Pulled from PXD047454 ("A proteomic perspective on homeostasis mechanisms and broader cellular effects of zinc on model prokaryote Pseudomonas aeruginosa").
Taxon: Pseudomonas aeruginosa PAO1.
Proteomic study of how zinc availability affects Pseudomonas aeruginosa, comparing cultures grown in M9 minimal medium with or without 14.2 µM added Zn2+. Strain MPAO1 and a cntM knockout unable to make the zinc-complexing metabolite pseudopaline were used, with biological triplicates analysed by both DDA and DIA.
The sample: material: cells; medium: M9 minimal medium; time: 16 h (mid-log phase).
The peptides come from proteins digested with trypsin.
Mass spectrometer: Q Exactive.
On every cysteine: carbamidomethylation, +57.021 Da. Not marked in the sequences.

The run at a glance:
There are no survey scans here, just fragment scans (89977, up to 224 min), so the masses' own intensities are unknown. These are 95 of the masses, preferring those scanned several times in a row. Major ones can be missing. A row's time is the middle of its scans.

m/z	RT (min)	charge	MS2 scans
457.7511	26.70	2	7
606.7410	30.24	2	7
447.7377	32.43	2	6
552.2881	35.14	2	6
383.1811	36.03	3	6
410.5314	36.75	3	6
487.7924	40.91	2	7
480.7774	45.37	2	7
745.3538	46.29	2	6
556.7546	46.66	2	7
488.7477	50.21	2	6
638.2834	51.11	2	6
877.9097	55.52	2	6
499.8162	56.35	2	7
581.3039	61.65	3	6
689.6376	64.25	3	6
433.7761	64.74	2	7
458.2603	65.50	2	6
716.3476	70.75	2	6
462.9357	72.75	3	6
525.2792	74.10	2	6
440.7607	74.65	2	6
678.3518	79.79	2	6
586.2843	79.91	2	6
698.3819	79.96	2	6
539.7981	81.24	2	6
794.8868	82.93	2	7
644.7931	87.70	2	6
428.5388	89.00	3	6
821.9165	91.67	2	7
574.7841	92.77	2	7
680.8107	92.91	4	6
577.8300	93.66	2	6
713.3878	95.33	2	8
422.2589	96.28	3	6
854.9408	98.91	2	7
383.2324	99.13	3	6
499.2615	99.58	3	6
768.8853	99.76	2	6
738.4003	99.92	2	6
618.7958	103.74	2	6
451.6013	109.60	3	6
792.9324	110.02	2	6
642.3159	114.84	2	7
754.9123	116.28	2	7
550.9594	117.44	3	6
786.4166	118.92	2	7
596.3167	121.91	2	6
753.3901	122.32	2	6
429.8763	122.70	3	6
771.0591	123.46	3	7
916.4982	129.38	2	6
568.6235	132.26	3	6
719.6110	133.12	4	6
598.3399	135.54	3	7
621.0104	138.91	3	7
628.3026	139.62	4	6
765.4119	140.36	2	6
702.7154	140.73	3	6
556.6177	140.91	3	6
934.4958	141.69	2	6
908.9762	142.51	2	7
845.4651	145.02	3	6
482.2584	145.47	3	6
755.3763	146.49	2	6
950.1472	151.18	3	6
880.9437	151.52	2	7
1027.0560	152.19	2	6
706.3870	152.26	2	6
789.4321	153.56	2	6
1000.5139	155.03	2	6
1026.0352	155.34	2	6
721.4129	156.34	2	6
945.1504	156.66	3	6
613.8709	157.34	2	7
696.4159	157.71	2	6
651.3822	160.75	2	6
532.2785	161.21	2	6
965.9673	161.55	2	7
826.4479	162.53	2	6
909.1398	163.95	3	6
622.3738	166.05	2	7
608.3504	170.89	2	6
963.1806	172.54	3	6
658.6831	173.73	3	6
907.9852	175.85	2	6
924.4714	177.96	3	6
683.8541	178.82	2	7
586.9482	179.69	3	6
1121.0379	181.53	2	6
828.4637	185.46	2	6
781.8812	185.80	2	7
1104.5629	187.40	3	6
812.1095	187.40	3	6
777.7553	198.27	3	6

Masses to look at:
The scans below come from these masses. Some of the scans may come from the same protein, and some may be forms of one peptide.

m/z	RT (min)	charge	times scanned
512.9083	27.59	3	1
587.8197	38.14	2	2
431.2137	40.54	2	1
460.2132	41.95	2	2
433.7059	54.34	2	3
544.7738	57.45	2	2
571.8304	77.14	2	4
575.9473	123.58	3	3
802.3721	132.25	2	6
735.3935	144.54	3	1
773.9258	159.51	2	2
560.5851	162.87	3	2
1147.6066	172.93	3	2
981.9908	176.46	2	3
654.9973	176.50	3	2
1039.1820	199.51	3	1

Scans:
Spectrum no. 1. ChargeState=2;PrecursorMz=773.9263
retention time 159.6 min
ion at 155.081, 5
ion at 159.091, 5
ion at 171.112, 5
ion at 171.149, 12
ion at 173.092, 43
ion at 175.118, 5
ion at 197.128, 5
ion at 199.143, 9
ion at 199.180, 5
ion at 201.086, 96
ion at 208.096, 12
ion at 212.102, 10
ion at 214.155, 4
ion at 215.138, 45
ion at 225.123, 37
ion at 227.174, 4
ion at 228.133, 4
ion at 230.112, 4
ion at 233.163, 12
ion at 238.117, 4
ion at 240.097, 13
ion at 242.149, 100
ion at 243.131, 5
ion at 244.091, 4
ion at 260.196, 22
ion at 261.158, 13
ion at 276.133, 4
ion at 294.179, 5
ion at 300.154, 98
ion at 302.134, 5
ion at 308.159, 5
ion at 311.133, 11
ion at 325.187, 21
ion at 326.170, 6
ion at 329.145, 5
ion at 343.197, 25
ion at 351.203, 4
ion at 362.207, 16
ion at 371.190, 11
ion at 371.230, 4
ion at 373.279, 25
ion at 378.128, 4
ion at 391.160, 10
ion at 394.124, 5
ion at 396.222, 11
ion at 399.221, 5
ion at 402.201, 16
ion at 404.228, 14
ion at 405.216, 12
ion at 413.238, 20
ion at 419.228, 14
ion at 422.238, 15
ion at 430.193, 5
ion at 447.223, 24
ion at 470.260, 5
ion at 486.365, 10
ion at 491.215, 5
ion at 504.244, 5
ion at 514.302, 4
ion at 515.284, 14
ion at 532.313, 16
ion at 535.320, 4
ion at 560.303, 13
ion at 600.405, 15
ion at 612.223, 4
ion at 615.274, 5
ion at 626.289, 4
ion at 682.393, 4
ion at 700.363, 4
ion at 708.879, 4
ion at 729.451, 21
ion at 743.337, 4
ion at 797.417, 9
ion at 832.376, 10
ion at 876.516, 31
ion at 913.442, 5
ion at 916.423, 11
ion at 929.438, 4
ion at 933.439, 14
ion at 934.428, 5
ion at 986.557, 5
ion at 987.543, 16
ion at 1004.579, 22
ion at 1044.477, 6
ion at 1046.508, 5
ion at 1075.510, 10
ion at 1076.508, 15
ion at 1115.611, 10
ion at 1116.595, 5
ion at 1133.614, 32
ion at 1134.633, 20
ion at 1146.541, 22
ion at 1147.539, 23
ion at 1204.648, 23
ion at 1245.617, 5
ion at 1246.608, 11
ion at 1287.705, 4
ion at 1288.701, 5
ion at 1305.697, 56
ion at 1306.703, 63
Peak assignments: y2 +LK = 260.20, y3 +L = 373.28, y4 +I = 486.37, y5 +N = 600.41, y6 +E = 729.45, y7 +F = 876.52, y8 +Q = 1004.58, y9 +E = 1133.61, y10 +A = 1204.65, y11 +T = 1305.70, b2 +LQ = 242.15, b3 +T = 343.20, y8-H2O = 986.56, y8-NH3 = 987.54, y9-H2O = 1115.61, y9-NH3 = 1116.60, y11-H2O = 1287.71, y12-NH3 2+ = 708.88, b2-NH3 = 225.12, b3-H2O = 325.19, b3-NH3 = 326.17, b4-H2O = 396.22, b8-H2O = 929.44, a2 = 214.16, internal TAE = 302.13, internal AEQ-H2O = 311.13, internal AEQ = 329.15, internal FEN = 391.16, internal QTAE = 430.19, internal FENI = 504.24, y11-H2O isotope = 1288.70, y11 isotope = 1306.70
Assignment: LQTAEQFENILLK (almost certain)
From: Multidrug resistance protein MexB (mexB, P52002)
Apparently also in the isolation window: AEVVAYDDFIQFK, 2+, precursor 772.89. Ions: b2 = 201.09, y2 = 294.18, b3 = 300.15, b4 = 399.22, y3 = 422.24, b5 = 470.26, y4 = 535.32, y5 = 682.39, y6 = 797.42, y8 = 1075.51, y9 = 1146.54, y10 = 1245.62

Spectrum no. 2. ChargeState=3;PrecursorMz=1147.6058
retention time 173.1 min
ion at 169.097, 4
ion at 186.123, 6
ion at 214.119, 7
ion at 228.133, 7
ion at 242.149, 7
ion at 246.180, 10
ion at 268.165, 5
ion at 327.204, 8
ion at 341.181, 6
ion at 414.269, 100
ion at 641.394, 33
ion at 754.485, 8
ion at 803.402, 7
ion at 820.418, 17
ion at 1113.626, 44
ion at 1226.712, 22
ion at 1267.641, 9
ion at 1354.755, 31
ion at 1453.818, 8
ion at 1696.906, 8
Peak assignments: y2 +VK = 246.18, y4 +PA = 414.27, y7 +GGL = 641.39, y8 +L = 754.49, y12 = 1113.63, y13 +I = 1226.71, y14 +Q = 1354.76, y15 +V = 1453.82, b2 +LN = 228.13, b7 = 820.42, b7-NH3 = 803.40, internal PA = 169.10, internal NV-CO = 186.12, internal NV = 214.12, internal QL = 242.15, internal GLP = 268.17
Assignment: LNSYQLTPGDVSSAIQAQNVQISSGQLGGLPAVK (highly likely)
From: Multidrug resistance protein MexB (mexB, P52002)

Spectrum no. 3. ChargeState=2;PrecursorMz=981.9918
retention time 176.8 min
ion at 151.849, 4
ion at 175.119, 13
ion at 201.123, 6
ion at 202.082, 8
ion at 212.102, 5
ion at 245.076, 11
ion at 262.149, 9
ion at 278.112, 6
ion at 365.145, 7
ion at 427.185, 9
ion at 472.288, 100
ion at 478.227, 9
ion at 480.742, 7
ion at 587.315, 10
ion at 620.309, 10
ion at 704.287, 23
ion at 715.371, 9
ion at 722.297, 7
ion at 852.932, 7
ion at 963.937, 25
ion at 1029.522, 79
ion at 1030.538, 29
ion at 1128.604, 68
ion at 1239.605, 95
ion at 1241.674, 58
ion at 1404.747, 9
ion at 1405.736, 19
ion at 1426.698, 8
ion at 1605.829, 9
Peak assignments: y1 +R = 175.12, y2 +S = 262.15, y4 +PL = 472.29, y5 +D = 587.32, y6 +Q = 715.37, y9 +SNI = 1029.52, y10 +V = 1128.60, y11 +I = 1241.67, y12 +Y = 1404.75, y14 +SN = 1605.83, b2 +ED = 245.08, b6 = 722.30, b4-H2O = 427.19, b6-H2O = 704.29, internal LS = 201.12, internal SN = 202.08, internal NY = 278.11, internal SNY = 365.15, internal LSNY = 478.23
Assignment: EDLSNYIVSNIQDPLSR (almost certain)
From: Multidrug resistance protein MexB (mexB, P52002)

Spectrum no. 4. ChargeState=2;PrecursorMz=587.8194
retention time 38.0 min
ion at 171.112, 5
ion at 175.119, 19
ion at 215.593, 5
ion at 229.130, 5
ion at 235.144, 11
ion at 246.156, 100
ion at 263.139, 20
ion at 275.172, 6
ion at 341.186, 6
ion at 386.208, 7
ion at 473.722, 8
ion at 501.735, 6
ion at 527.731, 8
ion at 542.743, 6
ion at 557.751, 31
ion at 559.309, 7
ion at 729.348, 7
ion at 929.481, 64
Peak assignments: y1 +R = 175.12, y2 +A = 246.16, b2 +VY = 263.14, b8 = 929.48, y2-NH3 = 229.13, a2 = 235.14
Assignment: VYLQGRPDAR (highly likely)
From: Multidrug resistance protein MexB (mexB, P52002)

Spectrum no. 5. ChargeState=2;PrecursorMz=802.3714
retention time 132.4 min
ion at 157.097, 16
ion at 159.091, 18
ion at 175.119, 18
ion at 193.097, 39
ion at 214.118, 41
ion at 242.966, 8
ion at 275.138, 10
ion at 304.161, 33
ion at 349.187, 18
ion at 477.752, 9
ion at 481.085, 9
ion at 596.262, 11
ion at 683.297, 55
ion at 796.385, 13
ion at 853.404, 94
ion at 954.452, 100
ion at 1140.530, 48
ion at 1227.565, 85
Peak assignments: y1 +R = 175.12, y2 +E = 304.16, y4 +YE = 596.26, y5 +S = 683.30, y6 +L = 796.39, y7 +G = 853.40, y8 +T = 954.45, y9 +W = 1140.53, y10 +S = 1227.57, b2 +GV = 157.10, b3 +G = 214.12, immonium W = 159.09
Assignment: GVGYSWTGLSYEER (almost certain)
From: Multidrug resistance protein MexB (mexB, P52002)

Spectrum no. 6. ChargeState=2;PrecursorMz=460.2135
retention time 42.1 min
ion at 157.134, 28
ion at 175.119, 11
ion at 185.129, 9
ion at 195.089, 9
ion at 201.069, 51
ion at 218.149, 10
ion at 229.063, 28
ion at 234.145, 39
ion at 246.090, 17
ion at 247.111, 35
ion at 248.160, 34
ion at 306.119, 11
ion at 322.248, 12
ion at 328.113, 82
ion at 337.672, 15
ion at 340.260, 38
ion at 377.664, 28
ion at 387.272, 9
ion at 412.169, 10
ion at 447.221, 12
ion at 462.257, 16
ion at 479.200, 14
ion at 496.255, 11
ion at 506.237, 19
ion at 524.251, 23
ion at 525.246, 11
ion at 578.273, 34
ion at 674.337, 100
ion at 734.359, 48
Peak assignments: y2 +SK = 234.15, y4 +DL = 462.26, y6 +PD = 674.34, y6 2+ = 337.67, b2 +MN = 246.09, b2-NH3 = 229.06, internal PDD = 328.11
Assignment: MNPDDLSK (highly likely)
From: Multidrug resistance protein MexB (mexB, P52002)

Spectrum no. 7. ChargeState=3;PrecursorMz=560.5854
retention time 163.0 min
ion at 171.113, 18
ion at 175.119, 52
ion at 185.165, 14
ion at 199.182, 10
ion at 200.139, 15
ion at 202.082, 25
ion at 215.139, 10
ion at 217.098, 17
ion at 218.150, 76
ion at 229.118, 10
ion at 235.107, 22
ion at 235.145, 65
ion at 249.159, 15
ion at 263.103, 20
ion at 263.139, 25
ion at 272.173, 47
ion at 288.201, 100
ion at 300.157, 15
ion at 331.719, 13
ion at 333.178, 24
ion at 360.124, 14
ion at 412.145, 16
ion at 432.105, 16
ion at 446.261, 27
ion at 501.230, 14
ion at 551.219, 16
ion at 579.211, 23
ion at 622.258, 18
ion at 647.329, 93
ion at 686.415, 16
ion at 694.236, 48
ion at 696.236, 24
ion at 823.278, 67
Peak assignments: none
Assignment: no reliable match

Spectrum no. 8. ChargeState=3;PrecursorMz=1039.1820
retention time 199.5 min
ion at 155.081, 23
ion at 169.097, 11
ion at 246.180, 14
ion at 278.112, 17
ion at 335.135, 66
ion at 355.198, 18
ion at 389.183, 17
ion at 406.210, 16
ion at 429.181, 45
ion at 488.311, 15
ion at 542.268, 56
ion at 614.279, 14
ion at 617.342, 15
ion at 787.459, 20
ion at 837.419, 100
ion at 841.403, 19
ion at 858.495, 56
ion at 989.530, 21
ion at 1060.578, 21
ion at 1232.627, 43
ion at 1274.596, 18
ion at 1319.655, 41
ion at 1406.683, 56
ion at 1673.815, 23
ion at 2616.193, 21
Peak assignments: y2 +VK = 246.18, y4 +EI = 488.31, y5 +E = 617.34, y7 +AV = 787.46, y8 +A = 858.50, y9 +M = 989.53, y10 +A = 1060.58, y12 +GD = 1232.63, y13 +S = 1319.66, y14 +S = 1406.68, y17 +PGL = 1673.82, y17 2+ = 837.42, b2 +YN = 278.11, b3 +G = 335.14, b12 = 1274.60, internal PG = 155.08, internal PA = 169.10, internal PGLS = 355.20, internal PAME = 429.18
Assignment: YNGVPAMEILGEPAPGLSSGDAMAAVEEIVK (highly likely)
From: Multidrug resistance protein MexB (mexB, P52002)

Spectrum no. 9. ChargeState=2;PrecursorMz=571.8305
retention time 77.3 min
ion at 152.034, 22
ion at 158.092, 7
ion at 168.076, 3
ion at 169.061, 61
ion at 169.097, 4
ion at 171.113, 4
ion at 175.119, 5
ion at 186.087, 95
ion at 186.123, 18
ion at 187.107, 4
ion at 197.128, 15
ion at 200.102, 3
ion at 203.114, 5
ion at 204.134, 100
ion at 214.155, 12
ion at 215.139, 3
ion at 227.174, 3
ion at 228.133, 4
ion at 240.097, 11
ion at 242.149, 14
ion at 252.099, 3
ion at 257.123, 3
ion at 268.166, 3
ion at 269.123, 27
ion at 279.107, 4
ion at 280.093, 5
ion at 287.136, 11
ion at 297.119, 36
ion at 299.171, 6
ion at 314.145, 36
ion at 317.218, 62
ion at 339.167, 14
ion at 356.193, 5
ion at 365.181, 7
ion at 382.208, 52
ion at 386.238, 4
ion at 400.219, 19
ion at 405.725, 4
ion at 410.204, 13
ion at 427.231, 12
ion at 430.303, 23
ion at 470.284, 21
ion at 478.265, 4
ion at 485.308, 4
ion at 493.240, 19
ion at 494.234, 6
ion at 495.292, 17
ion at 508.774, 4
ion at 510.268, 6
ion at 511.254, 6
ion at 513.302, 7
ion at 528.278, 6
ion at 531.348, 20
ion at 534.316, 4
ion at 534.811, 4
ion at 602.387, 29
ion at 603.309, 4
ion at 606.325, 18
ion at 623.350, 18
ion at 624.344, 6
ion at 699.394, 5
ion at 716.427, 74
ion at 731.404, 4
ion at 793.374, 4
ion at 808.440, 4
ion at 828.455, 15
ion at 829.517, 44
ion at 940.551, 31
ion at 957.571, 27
Peak assignments: y2 +GK = 204.13, y3 +I = 317.22, y4 +I = 430.30, y5 +T = 531.35, y6 +A = 602.39, y7 +N = 716.43, y8 +L = 829.52, y9 +Q = 957.57, b2 +GQ = 186.09, b3 +Q = 314.15, b4 +L = 427.23, y2-H2O = 186.12, y2-NH3 = 187.11, y9-NH3 = 940.55, y9-H2O 2+ = 470.28, y10-H2O 2+ = 534.32, y10-NH3 2+ = 534.81, b2-H2O = 168.08, b2-NH3 = 169.06, b3-NH3 = 297.12, b4-NH3 = 410.20, a2 = 158.09, internal IG = 171.11, internal TI-H2O = 197.13, internal QL-CO = 214.16, internal TI = 215.14, internal II = 227.17, internal LN = 228.13, internal QL = 242.15, internal QQ = 257.12, internal NAT-H2O = 269.12, internal NAT = 287.14, internal LNA = 299.17, internal QLN = 356.19, internal LNAT = 400.22
Assignment: GQQLNATIIGK (almost certain)
From: Multidrug resistance protein MexB (mexB, P52002)

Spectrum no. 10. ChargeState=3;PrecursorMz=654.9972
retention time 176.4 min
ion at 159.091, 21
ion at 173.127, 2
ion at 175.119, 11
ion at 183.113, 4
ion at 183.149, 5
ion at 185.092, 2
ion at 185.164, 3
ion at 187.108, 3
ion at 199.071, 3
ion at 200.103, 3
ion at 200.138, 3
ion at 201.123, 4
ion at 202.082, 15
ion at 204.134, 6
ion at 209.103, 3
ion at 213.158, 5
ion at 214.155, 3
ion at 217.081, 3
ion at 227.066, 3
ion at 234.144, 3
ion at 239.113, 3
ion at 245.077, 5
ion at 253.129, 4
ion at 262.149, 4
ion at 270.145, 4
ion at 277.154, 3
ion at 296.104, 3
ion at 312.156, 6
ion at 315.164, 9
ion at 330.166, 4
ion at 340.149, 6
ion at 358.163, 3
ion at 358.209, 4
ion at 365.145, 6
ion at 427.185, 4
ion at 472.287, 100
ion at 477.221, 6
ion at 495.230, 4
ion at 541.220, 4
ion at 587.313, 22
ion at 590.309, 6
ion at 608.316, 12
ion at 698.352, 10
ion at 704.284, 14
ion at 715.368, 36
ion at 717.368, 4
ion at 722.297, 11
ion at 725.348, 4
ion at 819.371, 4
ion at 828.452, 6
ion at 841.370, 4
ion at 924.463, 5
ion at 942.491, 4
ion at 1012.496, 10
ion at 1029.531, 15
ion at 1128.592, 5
Same neutral mass as scan 3, in a different charge state and at about the same time. Shared peaks include scan 3's b6, y1, y2, y4, y5, y6, y9 and y10.
Peak assignments: y1 +R = 175.12, y2 +S = 262.15, y4 +PL = 472.29, y5 +D = 587.31, y6 +Q = 715.37, y7 +I = 828.45, y8 +N = 942.49, y9 +S = 1029.53, y10 +V = 1128.59, b2 +ED = 245.08, b3 +L = 358.16, b6 +SNY = 722.30, y3-NH3 = 358.21, y6-NH3 = 698.35, y9-NH3 = 1012.50, b2-H2O = 227.07, b3-H2O = 340.15, b4-H2O = 427.19, b5-H2O = 541.22, b6-H2O = 704.28, a2 = 217.08, a3 = 330.17, internal LS-CO = 173.13, internal LS-H2O = 183.11, internal IV-CO = 185.16, internal VS = 187.11, internal LS = 201.12, internal SN = 202.08, internal IV = 213.16, internal YI = 277.15, internal LSN = 315.16, internal SNY = 365.15
Assignment: EDLSNYIVSNIQDPLSR (almost certain)
From: Multidrug resistance protein MexB (mexB, P52002)

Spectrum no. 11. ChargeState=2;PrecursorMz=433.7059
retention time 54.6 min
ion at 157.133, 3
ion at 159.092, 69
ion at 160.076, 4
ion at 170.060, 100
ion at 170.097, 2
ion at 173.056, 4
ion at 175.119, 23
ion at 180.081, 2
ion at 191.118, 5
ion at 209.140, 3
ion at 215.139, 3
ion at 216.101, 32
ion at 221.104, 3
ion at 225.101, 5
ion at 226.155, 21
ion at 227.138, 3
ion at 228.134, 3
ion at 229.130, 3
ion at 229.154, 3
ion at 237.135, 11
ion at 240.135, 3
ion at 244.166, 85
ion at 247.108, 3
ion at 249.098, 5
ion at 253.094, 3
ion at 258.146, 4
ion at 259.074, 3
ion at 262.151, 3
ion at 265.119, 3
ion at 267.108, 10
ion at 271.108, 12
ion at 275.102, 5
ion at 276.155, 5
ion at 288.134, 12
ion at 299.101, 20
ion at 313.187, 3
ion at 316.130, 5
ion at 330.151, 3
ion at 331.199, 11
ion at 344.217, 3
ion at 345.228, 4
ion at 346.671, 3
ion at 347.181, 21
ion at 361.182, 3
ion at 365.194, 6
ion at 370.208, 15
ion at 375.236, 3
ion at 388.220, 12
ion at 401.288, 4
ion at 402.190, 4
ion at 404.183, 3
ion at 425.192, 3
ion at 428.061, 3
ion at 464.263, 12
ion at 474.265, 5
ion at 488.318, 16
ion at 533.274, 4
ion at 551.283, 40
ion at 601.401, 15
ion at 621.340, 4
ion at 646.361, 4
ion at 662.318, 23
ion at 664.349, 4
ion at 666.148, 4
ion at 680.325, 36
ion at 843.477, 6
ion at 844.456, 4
Peak assignments: y2 +PK = 244.17, y3 +S = 331.20, y4 +G = 388.22, y5 +Y = 551.28, y6 +E = 680.33, b2 +WE = 316.13, y2-H2O = 226.16, y2-NH3 = 227.14, y3-H2O = 313.19, y4-H2O = 370.21, y5-H2O = 533.27, y6-H2O = 662.32, a2 = 288.13, p-NH3 2+ = 425.19, immonium W = 159.09
Assignment: WEYGSPK (almost certain)
From: Multidrug resistance protein MexB (mexB, P52002)

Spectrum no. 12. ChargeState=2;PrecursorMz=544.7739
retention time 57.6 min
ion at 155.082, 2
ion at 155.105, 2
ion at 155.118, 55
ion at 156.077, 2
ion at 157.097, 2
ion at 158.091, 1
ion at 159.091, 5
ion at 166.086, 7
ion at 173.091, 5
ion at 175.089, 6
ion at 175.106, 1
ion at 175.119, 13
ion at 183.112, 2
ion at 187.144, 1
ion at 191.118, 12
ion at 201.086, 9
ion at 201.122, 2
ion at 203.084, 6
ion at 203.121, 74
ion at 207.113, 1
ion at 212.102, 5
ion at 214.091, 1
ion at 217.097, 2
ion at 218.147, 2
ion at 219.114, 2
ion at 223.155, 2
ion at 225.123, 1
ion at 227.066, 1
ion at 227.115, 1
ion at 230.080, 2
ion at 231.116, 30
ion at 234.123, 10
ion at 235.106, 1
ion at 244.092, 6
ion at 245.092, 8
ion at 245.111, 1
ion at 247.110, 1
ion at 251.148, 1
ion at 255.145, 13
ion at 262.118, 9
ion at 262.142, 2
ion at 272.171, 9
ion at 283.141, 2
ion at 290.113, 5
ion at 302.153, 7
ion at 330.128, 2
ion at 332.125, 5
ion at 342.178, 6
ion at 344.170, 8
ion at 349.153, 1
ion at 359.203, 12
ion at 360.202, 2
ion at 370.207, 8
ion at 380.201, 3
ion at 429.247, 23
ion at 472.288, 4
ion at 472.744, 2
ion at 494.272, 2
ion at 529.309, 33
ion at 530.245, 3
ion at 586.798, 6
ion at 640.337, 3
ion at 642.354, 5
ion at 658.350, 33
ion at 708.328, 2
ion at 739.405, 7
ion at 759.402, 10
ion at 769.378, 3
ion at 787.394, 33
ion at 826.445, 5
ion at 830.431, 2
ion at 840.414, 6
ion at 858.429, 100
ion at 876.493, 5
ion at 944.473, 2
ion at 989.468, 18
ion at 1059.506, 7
Peak assignments: y1 +R = 175.12, y2 +P = 272.17, y3 +S = 359.20, y4 +L = 472.29, y5 +G = 529.31, y6 +E = 658.35, y7 +E = 787.39, y8 +A = 858.43, y9 +M = 989.47, b2 +VM = 231.12, b3 +A = 302.15, y1-NH3 = 158.09, y2-NH3 = 255.15, y3-NH3 = 342.18, y6-H2O = 640.34, y7-H2O = 769.38, y8-H2O = 840.41, a2 = 203.12, internal AE-CO = 173.09, internal MA-CO = 175.09, internal LS-H2O = 183.11, internal AE = 201.09, internal LS = 201.12, internal MA = 203.08, internal AEE = 330.13, internal MAE = 332.13
Assignment: VMAEEGLSPR (almost certain)
From: Multidrug resistance protein MexB (mexB, P52002)

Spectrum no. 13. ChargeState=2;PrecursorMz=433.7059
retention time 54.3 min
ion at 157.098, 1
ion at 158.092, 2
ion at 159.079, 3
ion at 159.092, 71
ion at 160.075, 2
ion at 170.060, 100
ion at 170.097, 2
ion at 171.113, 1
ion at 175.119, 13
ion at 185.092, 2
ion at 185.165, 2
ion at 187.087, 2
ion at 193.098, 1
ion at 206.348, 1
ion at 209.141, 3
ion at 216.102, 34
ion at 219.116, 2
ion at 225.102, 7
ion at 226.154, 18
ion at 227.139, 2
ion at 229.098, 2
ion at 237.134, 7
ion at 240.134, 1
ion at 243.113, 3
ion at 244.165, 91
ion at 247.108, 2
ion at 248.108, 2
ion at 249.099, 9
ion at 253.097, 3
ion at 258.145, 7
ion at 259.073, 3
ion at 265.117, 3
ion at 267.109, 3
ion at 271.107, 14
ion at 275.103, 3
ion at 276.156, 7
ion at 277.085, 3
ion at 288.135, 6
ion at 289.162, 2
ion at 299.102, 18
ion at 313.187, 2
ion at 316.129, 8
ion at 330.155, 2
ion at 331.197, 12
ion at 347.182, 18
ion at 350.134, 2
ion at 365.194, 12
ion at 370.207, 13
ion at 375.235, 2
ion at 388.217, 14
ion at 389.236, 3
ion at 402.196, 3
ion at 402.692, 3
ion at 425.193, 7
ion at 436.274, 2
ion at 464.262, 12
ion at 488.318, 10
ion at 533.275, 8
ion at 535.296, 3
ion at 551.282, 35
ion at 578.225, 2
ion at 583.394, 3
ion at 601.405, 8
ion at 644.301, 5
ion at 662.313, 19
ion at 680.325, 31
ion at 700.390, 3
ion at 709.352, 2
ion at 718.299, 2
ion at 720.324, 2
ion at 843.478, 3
Same precursor as scan 11 and at about the same time. The peaks in common include that scan's b2, y2, y3, y4, y5 and y6.
Peak assignments: y2 +PK = 244.17, y3 +S = 331.20, y4 +G = 388.22, y5 +Y = 551.28, y6 +E = 680.33, b2 +WE = 316.13, y2-H2O = 226.15, y2-NH3 = 227.14, y3-H2O = 313.19, y4-H2O = 370.21, y5-H2O = 533.28, y6-H2O = 662.31, a2 = 288.14, p-NH3 2+ = 425.19, internal SP-CO = 157.10, internal SP = 185.09, internal EYG = 350.13, immonium W = 159.09
Assignment: WEYGSPK (almost certain)
From: Multidrug resistance protein MexB (mexB, P52002)

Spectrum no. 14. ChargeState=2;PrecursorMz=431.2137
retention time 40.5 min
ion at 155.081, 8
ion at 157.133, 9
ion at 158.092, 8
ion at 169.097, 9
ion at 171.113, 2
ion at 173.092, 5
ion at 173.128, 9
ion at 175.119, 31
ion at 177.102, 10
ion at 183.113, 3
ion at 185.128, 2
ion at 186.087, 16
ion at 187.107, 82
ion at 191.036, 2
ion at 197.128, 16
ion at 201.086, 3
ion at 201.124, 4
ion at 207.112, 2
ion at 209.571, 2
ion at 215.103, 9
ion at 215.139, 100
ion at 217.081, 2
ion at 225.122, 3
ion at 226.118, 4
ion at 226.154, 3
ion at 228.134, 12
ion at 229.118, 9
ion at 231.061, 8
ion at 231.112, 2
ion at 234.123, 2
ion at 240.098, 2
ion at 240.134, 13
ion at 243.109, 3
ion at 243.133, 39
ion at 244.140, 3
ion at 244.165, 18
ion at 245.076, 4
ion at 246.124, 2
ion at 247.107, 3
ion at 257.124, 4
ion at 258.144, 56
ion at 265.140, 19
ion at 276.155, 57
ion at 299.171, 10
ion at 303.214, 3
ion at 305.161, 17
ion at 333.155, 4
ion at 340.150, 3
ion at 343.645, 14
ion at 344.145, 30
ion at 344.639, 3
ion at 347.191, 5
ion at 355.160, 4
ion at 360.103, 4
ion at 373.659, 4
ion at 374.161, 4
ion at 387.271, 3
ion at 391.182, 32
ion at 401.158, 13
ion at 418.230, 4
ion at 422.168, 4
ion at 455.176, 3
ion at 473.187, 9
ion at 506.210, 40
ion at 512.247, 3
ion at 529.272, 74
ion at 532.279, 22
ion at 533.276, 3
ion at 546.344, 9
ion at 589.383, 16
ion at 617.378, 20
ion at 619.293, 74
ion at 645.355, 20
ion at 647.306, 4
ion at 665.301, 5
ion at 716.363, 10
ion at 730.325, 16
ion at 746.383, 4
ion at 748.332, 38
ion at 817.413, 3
Peak assignments: y2 +EK = 276.16, y3 +D = 391.18, y4 +D = 506.21, y5 +I = 619.29, y6 +E = 748.33, b2 +LE = 243.13, y2-H2O = 258.14, y6-H2O = 730.33, b2-H2O = 225.12, a2 = 215.14, internal ID-CO = 201.12, internal DE-CO = 217.08, internal ID = 229.12, internal DD = 231.06, internal DE = 245.08, internal IDD = 344.15, internal DDE = 360.10, internal EIDD = 473.19
Assignment: LEIDDEK (almost certain)
From: Multidrug resistance protein MexB (mexB, P52002)

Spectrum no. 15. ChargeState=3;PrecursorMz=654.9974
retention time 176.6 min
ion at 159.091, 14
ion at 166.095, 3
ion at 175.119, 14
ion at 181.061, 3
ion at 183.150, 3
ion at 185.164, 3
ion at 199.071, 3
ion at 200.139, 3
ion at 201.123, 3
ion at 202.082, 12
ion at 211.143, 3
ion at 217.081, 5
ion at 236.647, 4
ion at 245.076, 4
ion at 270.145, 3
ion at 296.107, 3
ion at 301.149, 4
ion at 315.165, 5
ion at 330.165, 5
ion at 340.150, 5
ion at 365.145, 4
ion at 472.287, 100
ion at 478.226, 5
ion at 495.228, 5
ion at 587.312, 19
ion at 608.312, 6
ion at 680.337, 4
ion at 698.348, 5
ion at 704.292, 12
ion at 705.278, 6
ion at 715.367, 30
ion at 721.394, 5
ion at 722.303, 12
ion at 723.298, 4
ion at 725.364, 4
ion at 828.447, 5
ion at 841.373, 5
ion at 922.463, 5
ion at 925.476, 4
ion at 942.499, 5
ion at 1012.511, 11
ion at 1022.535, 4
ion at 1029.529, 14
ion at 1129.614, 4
Same precursor as scan 10 and at about the same time. The peaks in common include that scan's b6, y1, y4, y5, y6, y7, y8 and y9.
Peak assignments: y1 +R = 175.12, y4 +PLS = 472.29, y4 2+ = 236.65, y5 +D = 587.31, y6 +Q = 715.37, y7 +I = 828.45, y8 +N = 942.50, y9 +S = 1029.53, b2 +ED = 245.08, b6 = 722.30, y6-NH3 = 698.35, y8-NH3 = 925.48, y9-NH3 = 1012.51, b3-H2O = 340.15, b6-H2O = 704.29, b6-NH3 = 705.28, a2 = 217.08, a3 = 330.17, internal PL-CO = 183.15, internal LS = 201.12, internal SN = 202.08, internal PL = 211.14, internal VSN = 301.15, internal LSN = 315.17, internal SNY = 365.15, internal LSNY = 478.23
Assignment: EDLSNYIVSNIQDPLSR (almost certain)
From: Multidrug resistance protein MexB (mexB, P52002)

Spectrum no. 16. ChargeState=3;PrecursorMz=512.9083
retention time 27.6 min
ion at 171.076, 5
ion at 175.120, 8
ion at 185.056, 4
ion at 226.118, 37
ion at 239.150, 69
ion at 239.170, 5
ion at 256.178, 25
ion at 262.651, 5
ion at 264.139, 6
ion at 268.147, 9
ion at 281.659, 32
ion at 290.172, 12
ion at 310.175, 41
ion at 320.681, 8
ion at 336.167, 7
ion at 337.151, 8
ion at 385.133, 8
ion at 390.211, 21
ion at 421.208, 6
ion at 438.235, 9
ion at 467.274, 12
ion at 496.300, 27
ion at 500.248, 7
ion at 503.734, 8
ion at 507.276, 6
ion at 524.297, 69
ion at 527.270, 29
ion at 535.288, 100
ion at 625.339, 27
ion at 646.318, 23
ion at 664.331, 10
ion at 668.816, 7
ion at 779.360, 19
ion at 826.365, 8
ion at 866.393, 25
Peak assignments: y2 +YK = 310.18, y3 +Q = 438.24, y4 +P = 535.29, y4 2+ = 268.15, y5 +E = 664.33, y6 +D = 779.36, y7 +S = 866.39, b2 +VR = 256.18, b4 +PN = 467.27, b5 +G = 524.30, b5 2+ = 262.65, b6 2+ +M[Oxidation] = 336.17, y3-NH3 = 421.21, y5-H2O = 646.32, b2-NH3 = 239.15, a5 = 496.30, internal PQ = 226.12
Assignment: VRPNGM[Oxidation]SDEPQYK (almost certain)
From: Multidrug resistance protein MexB (mexB, P52002)

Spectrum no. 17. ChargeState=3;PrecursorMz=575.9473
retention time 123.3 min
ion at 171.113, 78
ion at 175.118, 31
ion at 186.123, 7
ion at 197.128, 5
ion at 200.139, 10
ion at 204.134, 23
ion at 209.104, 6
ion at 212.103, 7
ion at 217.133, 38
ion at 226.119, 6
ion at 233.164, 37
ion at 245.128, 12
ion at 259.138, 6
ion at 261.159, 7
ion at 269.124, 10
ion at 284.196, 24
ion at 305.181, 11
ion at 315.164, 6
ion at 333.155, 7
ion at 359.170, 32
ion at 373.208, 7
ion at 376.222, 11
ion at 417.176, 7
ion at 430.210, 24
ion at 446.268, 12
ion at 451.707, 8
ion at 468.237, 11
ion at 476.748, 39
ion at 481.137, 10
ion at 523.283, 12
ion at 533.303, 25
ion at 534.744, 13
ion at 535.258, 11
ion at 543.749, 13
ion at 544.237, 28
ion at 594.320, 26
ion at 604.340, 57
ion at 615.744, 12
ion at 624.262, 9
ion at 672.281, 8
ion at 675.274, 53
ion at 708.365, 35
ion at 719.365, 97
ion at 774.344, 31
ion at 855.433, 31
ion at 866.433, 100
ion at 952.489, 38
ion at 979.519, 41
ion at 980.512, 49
Peak assignments: y2 +GK = 204.13, y3 +T = 305.18, y4 +A = 376.22, y5 +F = 523.28, y6 +A = 594.32, y7 +N = 708.37, y8 +F = 855.43, y9 +P = 952.49, y9 2+ = 476.75, b5 = 544.24, b6 +M = 675.27, b7 +V = 774.34, y2-H2O = 186.12, y9-NH3 2+ = 468.24, internal KGE = 315.16, internal FNA = 333.16, internal PFN = 359.17, internal PFNA = 430.21
Assignment: NDKGEMVPFNAFATGK (almost certain)
From: Multidrug resistance protein MexB (mexB, P52002)

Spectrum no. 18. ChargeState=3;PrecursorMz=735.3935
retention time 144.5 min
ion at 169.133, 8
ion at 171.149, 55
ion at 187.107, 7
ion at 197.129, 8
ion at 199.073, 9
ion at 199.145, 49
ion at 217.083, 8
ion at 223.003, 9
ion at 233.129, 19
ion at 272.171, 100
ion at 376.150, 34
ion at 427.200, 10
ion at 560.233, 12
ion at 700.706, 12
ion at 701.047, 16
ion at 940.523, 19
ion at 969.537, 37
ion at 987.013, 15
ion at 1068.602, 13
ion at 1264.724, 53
Peak assignments: y9 = 969.54, y10 +V = 1068.60, y12 +PV = 1264.72, b2 +VV = 199.15, a2 = 171.15, internal PV-CO = 169.13, internal VS = 187.11, internal PV = 197.13, internal DT-H2O = 199.07, internal DT = 217.08, internal PYD = 376.15
Assignment: VVYPYDTTPVVSASIHEVVK via the M+1 peak (about even)
From: Multidrug resistance protein MexB (mexB, P52002), if the peptide is right

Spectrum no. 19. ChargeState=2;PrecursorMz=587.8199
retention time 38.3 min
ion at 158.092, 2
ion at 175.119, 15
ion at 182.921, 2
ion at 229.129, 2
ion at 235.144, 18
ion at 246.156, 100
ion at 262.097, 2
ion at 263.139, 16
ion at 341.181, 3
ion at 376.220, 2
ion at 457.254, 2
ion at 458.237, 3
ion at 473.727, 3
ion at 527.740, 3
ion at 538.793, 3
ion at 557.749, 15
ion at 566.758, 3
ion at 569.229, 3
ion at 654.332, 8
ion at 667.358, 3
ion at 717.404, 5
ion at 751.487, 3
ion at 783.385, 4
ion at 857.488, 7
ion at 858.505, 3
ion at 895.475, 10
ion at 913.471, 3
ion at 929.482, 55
Same precursor as scan 4 and at about the same time. Shared peaks include that scan's b2, b8, y1 and y2.
Peak assignments: y1 +R = 175.12, y2 +A = 246.16, y4 +PD = 458.24, b2 +VY = 263.14, b3 +L = 376.22, b6 +QGR = 717.40, b8 +PD = 929.48, y1-NH3 = 158.09, y2-NH3 = 229.13, y6-NH3 = 654.33, y8-NH3 = 895.48, a2 = 235.14
Assignment: VYLQGRPDAR (almost certain)
From: Multidrug resistance protein MexB (mexB, P52002)

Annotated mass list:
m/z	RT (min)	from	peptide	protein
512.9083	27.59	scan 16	VRPNGM[Oxidation]SDEPQYK	mexB
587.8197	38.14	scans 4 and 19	VYLQGRPDAR	mexB
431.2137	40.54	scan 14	LEIDDEK	mexB
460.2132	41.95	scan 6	MNPDDLSK	mexB
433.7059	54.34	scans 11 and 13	WEYGSPK	mexB
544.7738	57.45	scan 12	VMAEEGLSPR	mexB
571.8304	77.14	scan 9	GQQLNATIIGK	mexB
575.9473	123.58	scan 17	NDKGEMVPFNAFATGK	mexB
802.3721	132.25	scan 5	GVGYSWTGLSYEER	mexB
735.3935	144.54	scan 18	VVYPYDTTPVVSASIHEVVK via the M+1 peak (uncertain)	mexB, if the peptide is right
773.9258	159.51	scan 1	LQTAEQFENILLK	mexB
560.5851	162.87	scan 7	unlabelled	-
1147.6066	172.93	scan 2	LNSYQLTPGDVSSAIQAQNVQISSGQLGGLPAVK	mexB
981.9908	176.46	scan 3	EDLSNYIVSNIQDPLSR	mexB
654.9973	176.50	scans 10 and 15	EDLSNYIVSNIQDPLSR	mexB
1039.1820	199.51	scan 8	YNGVPAMEILGEPAPGLSSGDAMAAVEEIVK	mexB

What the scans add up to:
- Scans 1, 2, 3, 4, 5, 6, 8, 9, 10, 11, 12, 13, 14, 15, 16, 17 and 19: 13 peptides of Multidrug resistance protein MexB (mexB, P52002). These scans cover residues 152-168, 193-237, 240-252, 419-428, 715-734, 770-787, 792-814, 818-848 and 853-866 of its 1046 residues. Scan 18 may belong here too.